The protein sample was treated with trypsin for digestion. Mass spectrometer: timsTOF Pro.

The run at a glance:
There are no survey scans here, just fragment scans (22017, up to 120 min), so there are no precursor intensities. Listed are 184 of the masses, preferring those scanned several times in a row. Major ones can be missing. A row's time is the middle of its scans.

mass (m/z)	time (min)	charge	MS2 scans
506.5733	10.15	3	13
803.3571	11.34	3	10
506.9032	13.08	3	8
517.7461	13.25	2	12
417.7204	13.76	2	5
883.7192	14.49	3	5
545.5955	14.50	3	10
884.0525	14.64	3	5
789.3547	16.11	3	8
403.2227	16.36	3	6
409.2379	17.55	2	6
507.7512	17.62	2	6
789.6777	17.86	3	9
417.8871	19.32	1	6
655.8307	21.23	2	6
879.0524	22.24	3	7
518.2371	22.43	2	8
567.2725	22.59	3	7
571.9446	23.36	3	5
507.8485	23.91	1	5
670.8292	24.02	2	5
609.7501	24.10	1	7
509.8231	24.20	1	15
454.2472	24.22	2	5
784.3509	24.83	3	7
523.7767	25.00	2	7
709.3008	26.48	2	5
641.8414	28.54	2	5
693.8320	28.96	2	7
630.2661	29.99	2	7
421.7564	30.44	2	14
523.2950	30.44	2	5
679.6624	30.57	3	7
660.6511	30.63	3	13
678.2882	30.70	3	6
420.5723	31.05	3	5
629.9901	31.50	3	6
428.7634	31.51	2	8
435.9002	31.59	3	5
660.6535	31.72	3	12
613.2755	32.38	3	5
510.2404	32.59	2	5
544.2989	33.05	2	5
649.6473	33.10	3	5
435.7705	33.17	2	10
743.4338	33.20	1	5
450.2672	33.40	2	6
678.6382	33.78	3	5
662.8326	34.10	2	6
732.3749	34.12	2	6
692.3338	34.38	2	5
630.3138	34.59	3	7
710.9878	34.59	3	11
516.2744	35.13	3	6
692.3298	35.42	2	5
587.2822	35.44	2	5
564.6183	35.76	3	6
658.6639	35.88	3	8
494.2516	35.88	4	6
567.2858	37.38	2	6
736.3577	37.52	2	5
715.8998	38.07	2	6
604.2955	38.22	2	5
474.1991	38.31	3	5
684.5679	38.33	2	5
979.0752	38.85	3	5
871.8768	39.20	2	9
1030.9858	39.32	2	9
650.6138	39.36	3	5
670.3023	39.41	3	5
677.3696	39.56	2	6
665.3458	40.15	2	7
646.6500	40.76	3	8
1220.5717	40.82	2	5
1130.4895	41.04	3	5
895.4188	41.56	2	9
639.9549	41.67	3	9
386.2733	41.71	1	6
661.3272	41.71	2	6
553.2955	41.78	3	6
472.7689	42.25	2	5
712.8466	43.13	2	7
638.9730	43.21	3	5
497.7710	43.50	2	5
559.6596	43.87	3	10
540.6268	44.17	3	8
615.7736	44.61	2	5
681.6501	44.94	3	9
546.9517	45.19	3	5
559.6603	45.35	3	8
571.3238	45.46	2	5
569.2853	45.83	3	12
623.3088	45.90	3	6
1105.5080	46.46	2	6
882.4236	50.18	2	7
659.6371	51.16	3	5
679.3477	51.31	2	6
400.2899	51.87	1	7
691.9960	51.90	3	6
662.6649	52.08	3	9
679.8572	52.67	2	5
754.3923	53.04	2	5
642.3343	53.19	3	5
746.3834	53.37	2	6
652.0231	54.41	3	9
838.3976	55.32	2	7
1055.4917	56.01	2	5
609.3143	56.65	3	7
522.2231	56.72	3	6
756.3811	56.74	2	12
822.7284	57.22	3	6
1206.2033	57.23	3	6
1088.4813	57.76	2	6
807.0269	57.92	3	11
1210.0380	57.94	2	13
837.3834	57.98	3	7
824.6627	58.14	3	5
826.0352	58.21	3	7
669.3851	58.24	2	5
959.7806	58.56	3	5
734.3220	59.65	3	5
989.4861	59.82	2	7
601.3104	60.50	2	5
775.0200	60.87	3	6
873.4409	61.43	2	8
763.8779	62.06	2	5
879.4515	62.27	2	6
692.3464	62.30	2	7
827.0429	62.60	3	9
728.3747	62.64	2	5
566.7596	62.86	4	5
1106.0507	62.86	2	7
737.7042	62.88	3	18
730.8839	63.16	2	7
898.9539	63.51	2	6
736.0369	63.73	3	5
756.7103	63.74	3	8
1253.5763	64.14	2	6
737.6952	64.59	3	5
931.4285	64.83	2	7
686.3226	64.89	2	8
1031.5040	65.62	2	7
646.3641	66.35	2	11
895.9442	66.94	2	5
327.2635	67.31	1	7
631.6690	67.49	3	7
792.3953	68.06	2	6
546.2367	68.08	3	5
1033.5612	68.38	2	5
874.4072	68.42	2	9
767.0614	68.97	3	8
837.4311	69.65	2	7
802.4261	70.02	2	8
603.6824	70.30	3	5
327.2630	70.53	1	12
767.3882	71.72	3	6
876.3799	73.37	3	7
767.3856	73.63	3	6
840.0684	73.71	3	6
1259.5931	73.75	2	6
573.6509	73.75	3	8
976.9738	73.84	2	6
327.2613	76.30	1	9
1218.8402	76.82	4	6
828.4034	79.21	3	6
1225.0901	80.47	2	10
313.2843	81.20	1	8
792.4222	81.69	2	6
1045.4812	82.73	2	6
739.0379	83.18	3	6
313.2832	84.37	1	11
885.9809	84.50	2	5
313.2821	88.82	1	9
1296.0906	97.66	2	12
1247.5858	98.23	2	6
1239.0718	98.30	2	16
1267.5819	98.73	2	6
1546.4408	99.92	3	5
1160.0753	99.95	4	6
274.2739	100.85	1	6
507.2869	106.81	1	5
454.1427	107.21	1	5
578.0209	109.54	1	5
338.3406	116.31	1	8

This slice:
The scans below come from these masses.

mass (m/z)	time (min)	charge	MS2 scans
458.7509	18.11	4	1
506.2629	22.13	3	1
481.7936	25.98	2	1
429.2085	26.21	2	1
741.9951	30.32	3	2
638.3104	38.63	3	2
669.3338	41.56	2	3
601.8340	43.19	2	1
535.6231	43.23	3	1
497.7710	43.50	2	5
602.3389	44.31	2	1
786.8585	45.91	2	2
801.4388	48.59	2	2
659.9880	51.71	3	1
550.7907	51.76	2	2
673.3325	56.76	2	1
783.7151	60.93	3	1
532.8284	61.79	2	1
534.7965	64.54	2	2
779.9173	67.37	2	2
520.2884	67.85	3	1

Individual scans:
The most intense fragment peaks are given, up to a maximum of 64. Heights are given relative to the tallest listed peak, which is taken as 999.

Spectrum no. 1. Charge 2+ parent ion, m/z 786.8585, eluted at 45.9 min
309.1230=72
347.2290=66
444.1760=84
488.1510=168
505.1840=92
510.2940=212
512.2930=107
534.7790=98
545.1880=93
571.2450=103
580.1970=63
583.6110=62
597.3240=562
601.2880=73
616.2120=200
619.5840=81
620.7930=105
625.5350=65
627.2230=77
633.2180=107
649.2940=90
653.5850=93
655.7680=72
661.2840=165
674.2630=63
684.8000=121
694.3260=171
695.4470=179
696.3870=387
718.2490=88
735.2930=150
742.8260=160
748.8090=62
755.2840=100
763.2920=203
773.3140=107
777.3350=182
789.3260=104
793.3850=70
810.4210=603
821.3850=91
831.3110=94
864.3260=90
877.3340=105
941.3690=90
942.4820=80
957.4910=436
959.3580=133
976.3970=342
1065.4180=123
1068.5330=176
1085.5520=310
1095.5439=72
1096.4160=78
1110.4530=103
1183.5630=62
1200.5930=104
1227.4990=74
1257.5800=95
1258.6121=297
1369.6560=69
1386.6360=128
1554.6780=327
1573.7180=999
Match: ADEGDQFNVSYTVK
Confidence: almost certain, 99%
Fragment ions:
mz,ion
810.4210,y7
597.3240,y5
957.4910,y8
696.3870,y6
976.3970,b9
1085.5520,y9
510.2940,y4
763.2920,b7
616.2120,b6
1068.5330,y9-NH3
742.8260,y13-NH3²⁺
735.2930,a7
959.3580,b9-NH3
1386.6360,y12
877.3340,b8
620.7930,y11-NH3²⁺
1200.5930,y10
534.7790,y9-NH3²⁺
347.2290,y3
1183.5630,y10-NH3

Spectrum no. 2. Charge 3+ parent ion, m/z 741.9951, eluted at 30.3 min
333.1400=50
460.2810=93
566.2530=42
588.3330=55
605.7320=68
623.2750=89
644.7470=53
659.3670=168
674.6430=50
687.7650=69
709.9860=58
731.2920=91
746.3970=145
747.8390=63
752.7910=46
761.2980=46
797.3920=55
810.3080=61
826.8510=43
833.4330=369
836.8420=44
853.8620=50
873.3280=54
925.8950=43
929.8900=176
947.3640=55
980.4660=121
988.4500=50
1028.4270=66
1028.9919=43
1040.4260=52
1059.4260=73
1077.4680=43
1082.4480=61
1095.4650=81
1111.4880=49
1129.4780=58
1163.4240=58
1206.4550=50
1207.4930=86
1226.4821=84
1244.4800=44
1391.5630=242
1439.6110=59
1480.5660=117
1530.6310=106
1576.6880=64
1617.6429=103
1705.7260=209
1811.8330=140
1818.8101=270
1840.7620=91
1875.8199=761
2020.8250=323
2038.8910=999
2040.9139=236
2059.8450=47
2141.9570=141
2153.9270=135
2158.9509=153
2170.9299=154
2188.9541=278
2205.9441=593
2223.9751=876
Match: ANYGLEHQDTDM(ox)SSAQEIAK
Confidence: almost certain, 99%
Fragment ions:
mz,ion
2038.8910,y18
2223.9751,precursor
1875.8199,y17
833.4330,y8
1818.8101,y16
1391.5630,b12
1705.7260,y15
929.8900,y17-NH3²⁺
659.3670,y6
746.3970,y7
1811.8330,y17-CH4SO
980.4660,y9
460.2810,y4
731.2920,b13-NH3²⁺
1226.4821,b11-H2O
687.7650,b12-NH3²⁺
1028.4270,b9
1576.6880,y14
810.3080,b15-NH3²⁺
1439.6110,y13
1129.4780,b10
947.3640,b17²⁺
588.3330,y5
1111.4880,b10-H2O
2059.8450,b19-H2O
1077.4680,y10-H2O

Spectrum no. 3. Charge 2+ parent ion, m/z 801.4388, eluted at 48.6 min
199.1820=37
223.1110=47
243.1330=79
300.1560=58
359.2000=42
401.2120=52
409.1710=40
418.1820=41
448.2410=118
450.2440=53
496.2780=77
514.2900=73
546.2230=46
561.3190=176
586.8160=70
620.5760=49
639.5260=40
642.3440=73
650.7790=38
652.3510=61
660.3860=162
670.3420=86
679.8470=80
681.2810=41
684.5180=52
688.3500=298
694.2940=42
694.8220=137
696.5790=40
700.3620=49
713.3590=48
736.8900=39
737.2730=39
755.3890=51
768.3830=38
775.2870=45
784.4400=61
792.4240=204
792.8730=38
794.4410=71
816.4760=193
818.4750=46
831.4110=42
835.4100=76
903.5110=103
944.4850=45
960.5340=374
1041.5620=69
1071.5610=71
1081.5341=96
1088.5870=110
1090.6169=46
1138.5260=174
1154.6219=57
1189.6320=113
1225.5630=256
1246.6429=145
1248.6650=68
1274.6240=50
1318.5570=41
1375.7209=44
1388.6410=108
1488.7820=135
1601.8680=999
Match: LLEGTQGSGVVLAETK
Confidence: almost certain, 99%
Fragment ions:
mz,ion
1601.8680,precursor
960.5340,y10
688.3500,y14²⁺
792.4240,precursor-H2O²⁺
816.4760,y8
561.3190,y5
660.3860,y6
1246.6429,y13
1488.7820,y15
448.2410,y4
1189.6320,y12
1088.5870,y11
903.5110,y9
679.8470,y14-NH3²⁺
243.1330,int LE
496.2780,b5-H2O
642.3440,b6
514.2900,b5
1071.5610,y11-NH3
586.8160,y12-NH3²⁺
1041.5620,b11
300.1560,int LEG
1154.6219,b12
1375.7209,y14
768.3830,b8-H2O
199.1820,a2

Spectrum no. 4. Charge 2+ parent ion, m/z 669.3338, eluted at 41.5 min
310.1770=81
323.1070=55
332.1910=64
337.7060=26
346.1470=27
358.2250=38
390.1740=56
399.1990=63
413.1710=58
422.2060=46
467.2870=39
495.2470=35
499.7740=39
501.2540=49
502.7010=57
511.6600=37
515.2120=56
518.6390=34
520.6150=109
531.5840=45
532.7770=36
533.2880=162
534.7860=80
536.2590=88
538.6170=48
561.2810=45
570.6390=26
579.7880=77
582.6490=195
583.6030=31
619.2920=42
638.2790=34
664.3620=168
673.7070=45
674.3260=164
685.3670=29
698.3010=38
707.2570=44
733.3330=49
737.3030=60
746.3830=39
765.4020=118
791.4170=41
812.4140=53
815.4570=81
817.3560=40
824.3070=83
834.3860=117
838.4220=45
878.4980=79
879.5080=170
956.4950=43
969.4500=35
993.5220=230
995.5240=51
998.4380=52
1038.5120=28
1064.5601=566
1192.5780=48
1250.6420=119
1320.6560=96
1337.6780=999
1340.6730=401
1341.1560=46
Match: SWADLTKPEYK
Confidence: almost certain, 99%
Fragment ions:
mz,ion
1337.6780,precursor
1064.5601,y9
993.5220,y8
664.3620,y5
674.3260,b6
1250.6420,y10
765.4020,y6
310.1770,y2
878.4980,y7
532.7770,y9²⁺

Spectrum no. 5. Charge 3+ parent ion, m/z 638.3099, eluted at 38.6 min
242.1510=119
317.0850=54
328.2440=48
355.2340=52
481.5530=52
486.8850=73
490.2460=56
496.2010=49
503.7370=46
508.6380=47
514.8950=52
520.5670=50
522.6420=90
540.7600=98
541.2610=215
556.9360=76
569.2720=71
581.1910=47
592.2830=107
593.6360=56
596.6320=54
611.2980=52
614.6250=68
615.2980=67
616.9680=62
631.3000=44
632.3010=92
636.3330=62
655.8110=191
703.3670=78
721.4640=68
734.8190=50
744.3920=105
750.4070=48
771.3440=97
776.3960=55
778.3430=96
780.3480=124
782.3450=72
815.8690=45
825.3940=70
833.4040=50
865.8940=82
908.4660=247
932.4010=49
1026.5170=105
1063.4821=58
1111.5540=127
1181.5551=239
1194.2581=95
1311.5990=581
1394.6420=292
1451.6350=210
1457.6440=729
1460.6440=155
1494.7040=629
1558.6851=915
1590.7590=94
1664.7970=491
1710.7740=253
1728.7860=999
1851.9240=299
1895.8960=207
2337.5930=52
Match: ALGLTM(ox)ETGDFGGTRSQR
Confidence: highly likely, 90%
Fragment ions:
mz,ion
1728.7860,y16
1558.6851,y14
1457.6440,y13
1664.7970,y16-CH4SO
1710.7740,y16-H2O
908.4660,y8
1181.5551,y11
655.8110,y12²⁺
242.1510,b3
540.7600,y10²⁺
771.3440,y14-NH3²⁺
632.3010,precursor-H2O³⁺
614.6250,y17³⁺
1063.4821,y10-NH3
355.2340,b4
833.4040,b8
503.7370,y9-NH3²⁺

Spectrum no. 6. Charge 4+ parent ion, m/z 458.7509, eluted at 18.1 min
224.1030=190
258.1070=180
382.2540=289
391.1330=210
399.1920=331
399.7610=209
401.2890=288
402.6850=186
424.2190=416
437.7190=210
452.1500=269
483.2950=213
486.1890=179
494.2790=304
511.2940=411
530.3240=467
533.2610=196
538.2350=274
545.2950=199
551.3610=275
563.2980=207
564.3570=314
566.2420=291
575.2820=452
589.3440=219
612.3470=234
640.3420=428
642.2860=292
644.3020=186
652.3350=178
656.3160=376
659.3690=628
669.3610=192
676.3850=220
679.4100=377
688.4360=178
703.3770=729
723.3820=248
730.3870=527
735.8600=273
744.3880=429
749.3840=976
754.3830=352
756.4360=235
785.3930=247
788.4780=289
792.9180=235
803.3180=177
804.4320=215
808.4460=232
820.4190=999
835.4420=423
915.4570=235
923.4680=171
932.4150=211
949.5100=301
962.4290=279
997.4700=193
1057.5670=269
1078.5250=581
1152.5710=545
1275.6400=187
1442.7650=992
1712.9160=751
Match: TGRPVENENQRPPLPK
Confidence: highly likely, 90%
Fragment ions:
mz,ion
1712.9160,y15-H2O
640.3420,b6
511.2940,b5
754.3830,b7
494.2790,b5-NH3
551.3610,y5
612.3470,a6
997.4700,b9
652.3350,y11-H2O²⁺

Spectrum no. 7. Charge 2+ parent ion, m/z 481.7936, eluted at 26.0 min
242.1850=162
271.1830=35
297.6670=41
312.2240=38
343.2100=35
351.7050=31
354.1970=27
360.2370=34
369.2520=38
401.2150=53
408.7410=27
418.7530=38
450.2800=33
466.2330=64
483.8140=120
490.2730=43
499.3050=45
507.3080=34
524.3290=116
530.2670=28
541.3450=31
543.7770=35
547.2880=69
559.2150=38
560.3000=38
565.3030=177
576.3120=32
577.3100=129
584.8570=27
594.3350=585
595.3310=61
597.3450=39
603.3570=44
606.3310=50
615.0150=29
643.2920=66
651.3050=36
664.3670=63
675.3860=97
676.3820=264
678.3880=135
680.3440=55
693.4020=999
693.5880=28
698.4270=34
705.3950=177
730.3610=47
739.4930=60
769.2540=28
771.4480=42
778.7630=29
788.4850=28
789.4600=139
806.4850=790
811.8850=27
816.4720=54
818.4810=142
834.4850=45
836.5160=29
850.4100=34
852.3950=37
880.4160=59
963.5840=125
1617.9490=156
Match: (cam)-VLVSFRGK
Confidence: highly likely, 90%
Fragment ions:
mz,ion
693.4020,y6
806.4850,y7
594.3350,y5
676.3820,y6-NH3
242.1850,a2
789.4600,y7-NH3
577.3100,y5-NH3
675.3860,y6-H2O
816.4720,b7
603.3570,b5
490.2730,y4-NH3
297.6670,y5²⁺
369.2520,b3
343.2100,y3-NH3
360.2370,y3
507.3080,y4
788.4850,y7-H2O
408.7410,b7²⁺

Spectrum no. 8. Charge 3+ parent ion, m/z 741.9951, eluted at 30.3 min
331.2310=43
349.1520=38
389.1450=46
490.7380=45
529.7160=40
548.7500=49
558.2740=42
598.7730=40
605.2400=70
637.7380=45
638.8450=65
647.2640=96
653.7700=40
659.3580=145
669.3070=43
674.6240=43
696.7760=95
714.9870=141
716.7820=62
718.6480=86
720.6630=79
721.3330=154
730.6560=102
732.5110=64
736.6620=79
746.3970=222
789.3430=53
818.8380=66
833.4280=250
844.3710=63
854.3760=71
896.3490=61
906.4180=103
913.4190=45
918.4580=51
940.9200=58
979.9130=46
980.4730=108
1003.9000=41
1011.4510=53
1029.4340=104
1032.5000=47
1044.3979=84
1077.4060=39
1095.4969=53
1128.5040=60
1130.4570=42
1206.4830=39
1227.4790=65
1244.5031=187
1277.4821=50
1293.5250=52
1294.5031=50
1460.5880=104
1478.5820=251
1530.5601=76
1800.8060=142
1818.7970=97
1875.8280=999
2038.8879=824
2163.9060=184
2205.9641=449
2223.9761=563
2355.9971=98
Same precursor as scan 2 and at about the same time. Recurring here: scan 2's y6, y7, y8, y9, y16, y17 and y18.
Match: ANYGLEHQDTDM(ox)SSAQEIAK
Confidence: almost certain, 99%
Fragment ions:
mz,ion
1875.8280,y17
2038.8879,y18
2223.9761,precursor
1478.5820,b13
833.4280,y8
746.3970,y7
1244.5031,b11
659.3580,y6
1800.8060,y16-H2O
980.4730,y9
1460.5880,b13-H2O
1818.7970,y16
720.6630,precursor-CH4SO³⁺
818.8380,b15²⁺
1227.4790,b11-NH3
844.3710,y15-H2O²⁺
1011.4510,y18-NH3²⁺
1095.4969,y10
389.1450,b4-NH3
490.7380,y9²⁺
913.4190,b8
331.2310,y3
1003.9000,b18²⁺
598.7730,y11²⁺
349.1520,b3

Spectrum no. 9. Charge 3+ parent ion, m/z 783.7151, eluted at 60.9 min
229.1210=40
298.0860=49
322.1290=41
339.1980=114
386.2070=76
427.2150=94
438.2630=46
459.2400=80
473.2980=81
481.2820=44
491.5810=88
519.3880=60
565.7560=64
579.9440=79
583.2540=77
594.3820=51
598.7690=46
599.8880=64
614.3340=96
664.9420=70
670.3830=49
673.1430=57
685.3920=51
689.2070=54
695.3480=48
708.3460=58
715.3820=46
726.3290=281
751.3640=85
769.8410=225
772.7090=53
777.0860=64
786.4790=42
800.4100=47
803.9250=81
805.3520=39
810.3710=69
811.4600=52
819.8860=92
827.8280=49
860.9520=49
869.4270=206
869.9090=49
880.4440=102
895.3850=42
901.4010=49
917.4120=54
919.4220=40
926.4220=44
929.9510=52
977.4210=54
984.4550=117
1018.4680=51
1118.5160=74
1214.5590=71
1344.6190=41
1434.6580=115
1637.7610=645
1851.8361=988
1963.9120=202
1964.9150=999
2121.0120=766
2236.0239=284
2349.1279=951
Match: IDGVIDVVSGYTGGHQENPTYK
Confidence: highly likely, 90%
Fragment ions:
mz,ion
1964.9150,y18
1851.8361,y17
2349.1279,precursor
2121.0120,y20
1637.7610,y15
2236.0239,y21
726.3290,y13²⁺
769.8410,y14²⁺
751.3640,y6
1118.5160,y21²⁺
1214.5590,y11-NH3
810.3710,y15-H2O²⁺
565.7560,y10²⁺
917.4120,y17-H2O²⁺
811.4600,b8
926.4220,y17²⁺
229.1210,b2

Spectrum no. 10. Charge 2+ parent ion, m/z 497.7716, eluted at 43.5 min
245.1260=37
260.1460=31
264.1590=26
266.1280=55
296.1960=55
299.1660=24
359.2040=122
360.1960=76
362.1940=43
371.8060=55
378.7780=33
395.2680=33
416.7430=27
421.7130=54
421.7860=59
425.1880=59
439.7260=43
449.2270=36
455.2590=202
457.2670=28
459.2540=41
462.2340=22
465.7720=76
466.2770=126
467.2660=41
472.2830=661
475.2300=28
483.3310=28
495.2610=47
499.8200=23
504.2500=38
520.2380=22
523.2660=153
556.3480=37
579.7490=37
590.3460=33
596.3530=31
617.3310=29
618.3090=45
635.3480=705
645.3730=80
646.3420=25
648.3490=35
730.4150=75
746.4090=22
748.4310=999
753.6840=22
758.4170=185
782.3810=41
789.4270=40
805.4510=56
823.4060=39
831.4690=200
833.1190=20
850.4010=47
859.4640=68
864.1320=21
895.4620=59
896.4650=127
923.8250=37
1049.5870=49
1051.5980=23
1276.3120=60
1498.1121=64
Match: no reliable match

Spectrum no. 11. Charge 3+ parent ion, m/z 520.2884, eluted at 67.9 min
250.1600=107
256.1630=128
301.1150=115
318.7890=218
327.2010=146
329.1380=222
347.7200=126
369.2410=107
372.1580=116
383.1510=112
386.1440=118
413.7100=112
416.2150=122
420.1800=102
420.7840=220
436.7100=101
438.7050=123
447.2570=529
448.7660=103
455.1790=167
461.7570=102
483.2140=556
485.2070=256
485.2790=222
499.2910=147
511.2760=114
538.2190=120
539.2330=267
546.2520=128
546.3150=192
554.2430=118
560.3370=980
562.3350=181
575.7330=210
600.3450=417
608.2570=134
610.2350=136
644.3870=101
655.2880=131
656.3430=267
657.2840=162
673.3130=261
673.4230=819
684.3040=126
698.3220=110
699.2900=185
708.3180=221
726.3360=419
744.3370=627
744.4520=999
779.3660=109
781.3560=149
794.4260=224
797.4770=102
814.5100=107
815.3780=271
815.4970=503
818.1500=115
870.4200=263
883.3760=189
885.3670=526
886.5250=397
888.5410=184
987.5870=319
Match: VNDAATTAAAIIAASAK
Confidence: highly likely, 90%
Fragment ions:
mz,ion
744.4520,y8
560.3370,y6
673.4230,y7
447.2570,y5
815.4970,y9
726.3360,b8-H2O
886.5250,y10
987.5870,y11
815.3780,b9
673.3130,b7
327.2010,int AAAI
256.1630,int AAI
301.1150,int NDA
383.1510,b4-NH3
797.4770,y9-H2O

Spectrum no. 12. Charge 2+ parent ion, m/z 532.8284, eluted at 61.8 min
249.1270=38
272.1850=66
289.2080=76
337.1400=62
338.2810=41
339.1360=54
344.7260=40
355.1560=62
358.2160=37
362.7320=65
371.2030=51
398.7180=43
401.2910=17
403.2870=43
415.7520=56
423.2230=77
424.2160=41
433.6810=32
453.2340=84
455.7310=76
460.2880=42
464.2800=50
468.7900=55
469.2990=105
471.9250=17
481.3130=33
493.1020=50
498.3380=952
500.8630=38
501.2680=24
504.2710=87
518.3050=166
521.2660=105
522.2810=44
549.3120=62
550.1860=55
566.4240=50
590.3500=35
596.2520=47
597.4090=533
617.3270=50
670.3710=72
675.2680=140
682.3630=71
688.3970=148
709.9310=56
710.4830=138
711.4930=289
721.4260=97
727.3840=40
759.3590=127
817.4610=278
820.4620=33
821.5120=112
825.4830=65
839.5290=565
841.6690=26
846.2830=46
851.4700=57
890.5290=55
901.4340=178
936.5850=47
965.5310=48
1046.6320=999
Match: QPELVPLLR
Confidence: almost certain, 99%
Fragment ions:
mz,ion
498.3380,y4
839.5290,y7
597.4090,y5
710.4830,y6
821.5120,y7-H2O
355.1560,b3
549.3120,b5-H2O
468.7900,y8²⁺
890.5290,b8
936.5850,y8
460.2880,y8-NH3²⁺
481.3130,y4-NH3
401.2910,y3

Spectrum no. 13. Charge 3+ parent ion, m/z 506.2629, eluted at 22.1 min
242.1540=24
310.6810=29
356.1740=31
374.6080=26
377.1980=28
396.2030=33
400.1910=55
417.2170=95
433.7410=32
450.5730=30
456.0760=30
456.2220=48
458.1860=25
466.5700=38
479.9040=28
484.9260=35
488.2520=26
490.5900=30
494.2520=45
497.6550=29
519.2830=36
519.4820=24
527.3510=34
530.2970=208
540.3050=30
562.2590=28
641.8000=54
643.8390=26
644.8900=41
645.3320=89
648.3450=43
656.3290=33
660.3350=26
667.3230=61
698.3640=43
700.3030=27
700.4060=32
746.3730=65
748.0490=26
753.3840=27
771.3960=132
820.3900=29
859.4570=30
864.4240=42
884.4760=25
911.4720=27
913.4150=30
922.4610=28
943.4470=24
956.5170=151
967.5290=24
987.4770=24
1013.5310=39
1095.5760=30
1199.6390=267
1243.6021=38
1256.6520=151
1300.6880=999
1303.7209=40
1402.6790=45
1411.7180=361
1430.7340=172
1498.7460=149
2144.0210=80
Match: SETSRPLTDLQNR
Confidence: almost certain, 99%
Fragment ions:
mz,ion
1300.6880,y11
1411.7180,y12-H2O
1199.6390,y10
530.2970,y4
956.5170,y8
771.3960,b7
417.2170,y3
645.3320,y5
746.3730,y6
400.1910,y3-NH3
859.4570,y7
1095.5760,y9-NH3
377.1980,b7-H2O²⁺
753.3840,b7-H2O
987.4770,b9

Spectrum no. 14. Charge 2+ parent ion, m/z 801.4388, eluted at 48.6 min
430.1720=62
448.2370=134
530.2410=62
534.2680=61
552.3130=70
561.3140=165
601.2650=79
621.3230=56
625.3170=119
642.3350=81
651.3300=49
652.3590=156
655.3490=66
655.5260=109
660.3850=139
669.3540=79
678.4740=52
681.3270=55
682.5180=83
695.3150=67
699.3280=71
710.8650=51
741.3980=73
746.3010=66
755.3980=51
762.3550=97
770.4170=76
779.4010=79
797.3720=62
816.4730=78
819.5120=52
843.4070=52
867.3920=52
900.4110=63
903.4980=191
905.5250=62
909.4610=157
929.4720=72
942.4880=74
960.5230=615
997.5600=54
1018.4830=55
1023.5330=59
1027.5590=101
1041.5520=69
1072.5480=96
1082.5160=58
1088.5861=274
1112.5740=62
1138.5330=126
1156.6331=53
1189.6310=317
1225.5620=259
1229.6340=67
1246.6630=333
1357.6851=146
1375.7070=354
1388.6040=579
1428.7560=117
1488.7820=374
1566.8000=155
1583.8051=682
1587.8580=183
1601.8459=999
The same precursor as scan 3 and at about the same time. The peaks in common include scan 3's y8, y9, y10, y11, y12, y13, y14 and y15.
Match: LLEGTQGSGVVLAETK
Confidence: almost certain, 99%
Fragment ions:
mz,ion
960.5230,y10
1488.7820,y15
1375.7070,y14
1246.6630,y13
1189.6310,y12
1088.5861,y11
903.4980,y9
561.3140,y5
1357.6851,y14-H2O
660.3850,y6
448.2370,y4
625.3170,b6-NH3
642.3350,b6
816.4730,y8
942.4880,b10
1041.5520,b11
1229.6340,y13-NH3
1023.5330,b11-H2O
843.4070,b9
Likely also present: TIYSGGDDAATQYLK (2+), giving y5 652.3590, y8 909.4610, y11 1138.5330, y12 1225.5620

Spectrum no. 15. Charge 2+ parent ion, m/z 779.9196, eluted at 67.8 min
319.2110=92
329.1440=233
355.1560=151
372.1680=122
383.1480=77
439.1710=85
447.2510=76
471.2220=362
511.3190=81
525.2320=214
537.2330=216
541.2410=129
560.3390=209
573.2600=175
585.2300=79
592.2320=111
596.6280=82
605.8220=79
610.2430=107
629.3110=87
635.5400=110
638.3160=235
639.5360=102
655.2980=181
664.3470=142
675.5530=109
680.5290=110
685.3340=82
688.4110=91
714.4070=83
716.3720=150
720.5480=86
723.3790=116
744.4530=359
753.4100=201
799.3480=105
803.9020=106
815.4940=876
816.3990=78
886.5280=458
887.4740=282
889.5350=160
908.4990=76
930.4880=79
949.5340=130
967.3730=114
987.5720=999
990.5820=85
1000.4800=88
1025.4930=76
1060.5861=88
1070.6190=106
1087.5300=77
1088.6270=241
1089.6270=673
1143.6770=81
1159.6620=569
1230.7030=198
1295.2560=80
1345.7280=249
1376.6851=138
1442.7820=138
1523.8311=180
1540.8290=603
The same neutral mass as scan 11, in a different charge state and at about the same time. Recurring here: that scan's y5, y6, y8, y9, y10 and y11.
Match: VNDAATTAAAIIAASAK
Confidence: almost certain, 99%
Fragment ions:
mz,ion
987.5720,y11
815.4940,y9
1159.6620,y13
886.5280,y10
471.2220,b5
744.4530,y8
1345.7280,y15
1088.6270,y12
329.1440,b3
560.3390,y6
1230.7030,y14
655.2980,b7-H2O
1070.6190,y12-H2O
447.2510,y5

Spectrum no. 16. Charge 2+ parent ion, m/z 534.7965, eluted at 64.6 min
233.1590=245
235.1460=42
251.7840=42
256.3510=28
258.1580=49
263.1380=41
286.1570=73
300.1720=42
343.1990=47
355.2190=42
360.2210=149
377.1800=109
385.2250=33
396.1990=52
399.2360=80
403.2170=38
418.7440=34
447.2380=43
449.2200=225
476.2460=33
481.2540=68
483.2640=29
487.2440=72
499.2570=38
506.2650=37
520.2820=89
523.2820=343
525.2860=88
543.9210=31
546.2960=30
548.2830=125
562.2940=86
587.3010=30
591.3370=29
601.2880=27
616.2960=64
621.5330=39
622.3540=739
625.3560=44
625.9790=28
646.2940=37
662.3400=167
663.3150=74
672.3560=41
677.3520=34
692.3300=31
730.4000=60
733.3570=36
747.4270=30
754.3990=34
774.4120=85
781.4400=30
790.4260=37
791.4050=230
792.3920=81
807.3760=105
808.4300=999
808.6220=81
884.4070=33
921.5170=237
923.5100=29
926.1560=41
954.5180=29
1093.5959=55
Match: FLWVYVNK
Confidence: almost certain, 99%
Fragment ions:
mz,ion
808.4300,b6
622.3540,y5
523.2820,y4
233.1590,a2
921.5170,y7
791.4050,y6-NH3
360.2210,y3
548.2830,int WVYV
377.1800,int YVN
399.2360,int LWV
396.1990,y6-NH3²⁺
343.1990,y3-NH3
447.2380,b3
263.1380,int VY
790.4260,b6-H2O
506.2650,y4-NH3
476.2460,int VYVN
546.2960,b4

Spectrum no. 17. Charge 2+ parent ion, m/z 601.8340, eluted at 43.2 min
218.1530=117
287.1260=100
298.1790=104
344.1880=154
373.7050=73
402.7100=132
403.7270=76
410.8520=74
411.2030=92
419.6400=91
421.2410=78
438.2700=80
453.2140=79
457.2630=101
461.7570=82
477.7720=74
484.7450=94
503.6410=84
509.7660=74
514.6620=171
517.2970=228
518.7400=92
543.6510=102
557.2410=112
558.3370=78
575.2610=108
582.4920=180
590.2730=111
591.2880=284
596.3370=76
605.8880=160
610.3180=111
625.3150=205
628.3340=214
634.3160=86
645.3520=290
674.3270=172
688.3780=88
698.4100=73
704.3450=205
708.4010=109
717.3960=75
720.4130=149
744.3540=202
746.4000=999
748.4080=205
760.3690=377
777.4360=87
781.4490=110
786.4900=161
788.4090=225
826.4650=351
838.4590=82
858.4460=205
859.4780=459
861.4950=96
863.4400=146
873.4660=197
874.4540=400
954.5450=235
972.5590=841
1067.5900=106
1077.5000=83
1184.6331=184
Match: TELLTQGLEAK
Confidence: almost certain, 99%
Fragment ions:
mz,ion
746.4000,y7
972.5590,y9
859.4780,y8
645.3520,y6
954.5450,y9-H2O
517.2970,y5
628.3340,y6-NH3
344.1880,b3
218.1530,y2
457.2630,b4
838.4590,b8-H2O
421.2410,y8-H2O²⁺
373.7050,y7²⁺

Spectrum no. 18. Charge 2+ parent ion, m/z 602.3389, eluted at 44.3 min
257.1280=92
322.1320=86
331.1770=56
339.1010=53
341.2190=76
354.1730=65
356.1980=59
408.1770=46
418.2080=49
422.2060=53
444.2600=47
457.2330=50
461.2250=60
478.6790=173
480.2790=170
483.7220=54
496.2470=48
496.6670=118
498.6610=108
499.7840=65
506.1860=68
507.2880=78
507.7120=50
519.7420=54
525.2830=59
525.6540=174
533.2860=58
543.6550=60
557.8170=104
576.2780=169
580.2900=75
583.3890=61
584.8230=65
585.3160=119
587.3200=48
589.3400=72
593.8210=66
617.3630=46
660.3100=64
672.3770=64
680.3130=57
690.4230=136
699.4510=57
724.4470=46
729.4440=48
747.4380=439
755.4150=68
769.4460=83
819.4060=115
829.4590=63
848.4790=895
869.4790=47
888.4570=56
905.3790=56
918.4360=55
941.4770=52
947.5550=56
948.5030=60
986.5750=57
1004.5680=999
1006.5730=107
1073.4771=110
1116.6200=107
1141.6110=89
Match: AQGVTGPLYLGK
Confidence: almost certain, 99%
Fragment ions:
mz,ion
1004.5680,y10
848.4790,y8
747.4380,y7
480.2790,y4
690.4230,y6
557.8170,y11-H2O²⁺
257.1280,b3
593.8210,precursor-NH3²⁺
356.1980,b4
986.5750,y10-H2O
947.5550,y9
457.2330,b5
496.2470,b6-H2O

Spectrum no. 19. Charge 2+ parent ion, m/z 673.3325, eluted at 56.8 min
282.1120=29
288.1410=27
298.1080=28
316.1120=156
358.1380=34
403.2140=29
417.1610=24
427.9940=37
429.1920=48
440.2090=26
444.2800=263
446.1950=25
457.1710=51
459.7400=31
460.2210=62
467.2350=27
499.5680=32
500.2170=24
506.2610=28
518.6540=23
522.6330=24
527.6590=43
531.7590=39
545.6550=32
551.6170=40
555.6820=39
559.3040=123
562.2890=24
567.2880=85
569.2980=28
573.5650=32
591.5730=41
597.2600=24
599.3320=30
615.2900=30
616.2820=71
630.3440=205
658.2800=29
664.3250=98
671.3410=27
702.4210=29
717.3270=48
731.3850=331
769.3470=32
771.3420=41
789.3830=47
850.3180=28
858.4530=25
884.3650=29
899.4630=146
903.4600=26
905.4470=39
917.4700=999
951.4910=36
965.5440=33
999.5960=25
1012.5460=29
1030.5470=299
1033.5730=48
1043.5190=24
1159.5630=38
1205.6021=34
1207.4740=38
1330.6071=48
Match: DAEIWTADPSIK
Confidence: almost certain, 99%
Fragment ions:
mz,ion
917.4700,y8
731.3850,y7
1030.5470,y9
444.2800,y4
630.3440,y6
316.1120,b3
899.4630,y8-H2O
559.3040,y5
664.3250,precursor-H2O²⁺
429.1920,b4
769.3470,b7-H2O
1012.5460,y9-H2O
884.3650,b8-H2O
298.1080,b3-H2O
597.2600,b5-H2O

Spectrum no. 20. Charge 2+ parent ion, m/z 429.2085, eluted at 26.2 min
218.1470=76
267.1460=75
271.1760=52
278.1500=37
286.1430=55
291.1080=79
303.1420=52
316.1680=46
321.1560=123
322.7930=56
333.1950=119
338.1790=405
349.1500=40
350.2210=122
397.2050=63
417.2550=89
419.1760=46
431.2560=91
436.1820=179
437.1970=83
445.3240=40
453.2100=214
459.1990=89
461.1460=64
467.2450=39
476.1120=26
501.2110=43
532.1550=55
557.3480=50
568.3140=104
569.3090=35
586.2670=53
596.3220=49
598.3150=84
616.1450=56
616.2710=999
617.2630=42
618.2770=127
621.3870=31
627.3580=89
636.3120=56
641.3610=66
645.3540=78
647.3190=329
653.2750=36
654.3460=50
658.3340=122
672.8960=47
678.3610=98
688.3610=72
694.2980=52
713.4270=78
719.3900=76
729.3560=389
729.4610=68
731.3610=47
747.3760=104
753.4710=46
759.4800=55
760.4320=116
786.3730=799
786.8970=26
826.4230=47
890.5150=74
Match: AGLYDYR
Confidence: almost certain, 99%
Fragment ions:
mz,ion
616.2710,y4
786.3730,y6
338.1790,y2
729.3560,y5
453.2100,y3
436.1820,y3-NH3
321.1560,y2-NH3

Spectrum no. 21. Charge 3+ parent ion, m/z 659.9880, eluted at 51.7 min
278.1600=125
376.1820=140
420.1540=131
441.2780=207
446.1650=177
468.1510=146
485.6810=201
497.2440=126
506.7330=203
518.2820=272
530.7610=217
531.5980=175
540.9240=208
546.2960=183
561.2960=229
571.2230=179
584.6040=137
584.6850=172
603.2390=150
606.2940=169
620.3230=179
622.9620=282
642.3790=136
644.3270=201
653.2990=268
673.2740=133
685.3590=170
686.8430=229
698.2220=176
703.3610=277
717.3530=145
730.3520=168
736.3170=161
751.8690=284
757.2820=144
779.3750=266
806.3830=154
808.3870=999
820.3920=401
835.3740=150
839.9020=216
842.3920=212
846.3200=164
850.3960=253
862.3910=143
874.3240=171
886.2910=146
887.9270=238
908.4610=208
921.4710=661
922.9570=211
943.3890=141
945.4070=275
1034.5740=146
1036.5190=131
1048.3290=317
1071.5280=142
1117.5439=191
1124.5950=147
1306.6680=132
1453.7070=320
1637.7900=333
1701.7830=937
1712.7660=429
Match: no confident match

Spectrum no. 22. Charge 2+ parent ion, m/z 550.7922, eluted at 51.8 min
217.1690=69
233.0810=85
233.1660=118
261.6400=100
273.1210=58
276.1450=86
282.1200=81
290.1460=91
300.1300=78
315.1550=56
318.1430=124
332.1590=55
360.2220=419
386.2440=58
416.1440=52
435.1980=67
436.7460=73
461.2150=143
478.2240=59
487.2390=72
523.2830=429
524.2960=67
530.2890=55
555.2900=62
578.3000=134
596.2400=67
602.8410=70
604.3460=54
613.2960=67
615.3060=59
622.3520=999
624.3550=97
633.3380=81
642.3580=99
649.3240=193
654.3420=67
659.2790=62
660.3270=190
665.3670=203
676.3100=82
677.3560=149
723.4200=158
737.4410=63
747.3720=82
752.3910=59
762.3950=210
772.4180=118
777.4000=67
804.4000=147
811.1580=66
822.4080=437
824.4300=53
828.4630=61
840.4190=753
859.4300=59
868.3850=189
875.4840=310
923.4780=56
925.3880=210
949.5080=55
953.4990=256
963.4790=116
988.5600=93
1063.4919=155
Relative to scan 16, the neutral mass is about 31.99 Da heavier. Recurring here: scan 16's y3, y4 and y5. Moved by the same mass: that scan's b4 to 578.3000, b6 to 840.4190, y7 to 953.4990.
Match: FLW(diox)VYVNK
Confidence: highly likely, 90%
Fragment ions:
mz,ion
622.3520,y5
840.4190,b6
822.4080,b6-H2O
523.2830,y4
360.2220,y3
953.4990,y7
461.2150,b3-H2O
578.3000,b4
318.1430,int W(diox)V
233.1660,a2
290.1460,int W(diox)V-CO
332.1590,int LW(diox)

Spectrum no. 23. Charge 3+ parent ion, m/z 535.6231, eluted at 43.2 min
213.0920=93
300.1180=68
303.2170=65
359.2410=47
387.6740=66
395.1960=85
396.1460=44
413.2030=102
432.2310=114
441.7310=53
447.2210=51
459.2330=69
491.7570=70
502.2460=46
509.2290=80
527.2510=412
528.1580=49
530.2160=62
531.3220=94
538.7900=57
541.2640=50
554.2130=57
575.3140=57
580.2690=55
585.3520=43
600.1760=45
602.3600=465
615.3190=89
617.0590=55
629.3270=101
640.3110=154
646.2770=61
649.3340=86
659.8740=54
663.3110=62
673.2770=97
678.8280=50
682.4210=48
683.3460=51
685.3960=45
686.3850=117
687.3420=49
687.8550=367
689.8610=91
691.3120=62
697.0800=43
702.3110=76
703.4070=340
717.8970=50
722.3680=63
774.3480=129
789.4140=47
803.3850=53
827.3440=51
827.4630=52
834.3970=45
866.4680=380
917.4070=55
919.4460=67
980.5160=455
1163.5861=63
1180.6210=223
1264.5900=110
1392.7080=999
Match: VLPDSINYTAVERK
Confidence: almost certain, 99%
Fragment ions:
mz,ion
1392.7080,y12
602.3600,y5
980.5160,y8
866.4680,y7
687.8550,y12-H2O²⁺
703.4070,y6
1180.6210,y10
686.3850,y6-NH3
413.2030,int LPDS
531.3220,y4
300.1180,int PDS
303.2170,y2
722.3680,b7-NH3
1163.5861,y10-NH3
538.7900,y9-NH3²⁺
685.3960,y6-H2O

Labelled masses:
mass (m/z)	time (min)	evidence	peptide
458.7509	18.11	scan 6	TGRPVENENQRPPLPK
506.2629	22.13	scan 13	SETSRPLTDLQNR
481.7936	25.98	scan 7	(cam)-VLVSFRGK
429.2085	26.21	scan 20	AGLYDYR
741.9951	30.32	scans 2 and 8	ANYGLEHQDTDM(ox)SSAQEIAK
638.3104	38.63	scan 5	ALGLTM(ox)ETGDFGGTRSQR
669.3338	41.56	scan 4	SWADLTKPEYK
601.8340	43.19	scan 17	TELLTQGLEAK
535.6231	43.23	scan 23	VLPDSINYTAVERK
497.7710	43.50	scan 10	unknown
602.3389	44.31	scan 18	AQGVTGPLYLGK
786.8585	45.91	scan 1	ADEGDQFNVSYTVK
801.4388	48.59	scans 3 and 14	LLEGTQGSGVVLAETK
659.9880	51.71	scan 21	unknown
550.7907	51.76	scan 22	FLW(diox)VYVNK
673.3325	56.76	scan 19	DAEIWTADPSIK
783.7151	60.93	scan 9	IDGVIDVVSGYTGGHQENPTYK
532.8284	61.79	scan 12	QPELVPLLR
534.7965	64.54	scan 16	FLWVYVNK
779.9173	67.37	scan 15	VNDAATTAAAIIAASAK
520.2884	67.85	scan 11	VNDAATTAAAIIAASAK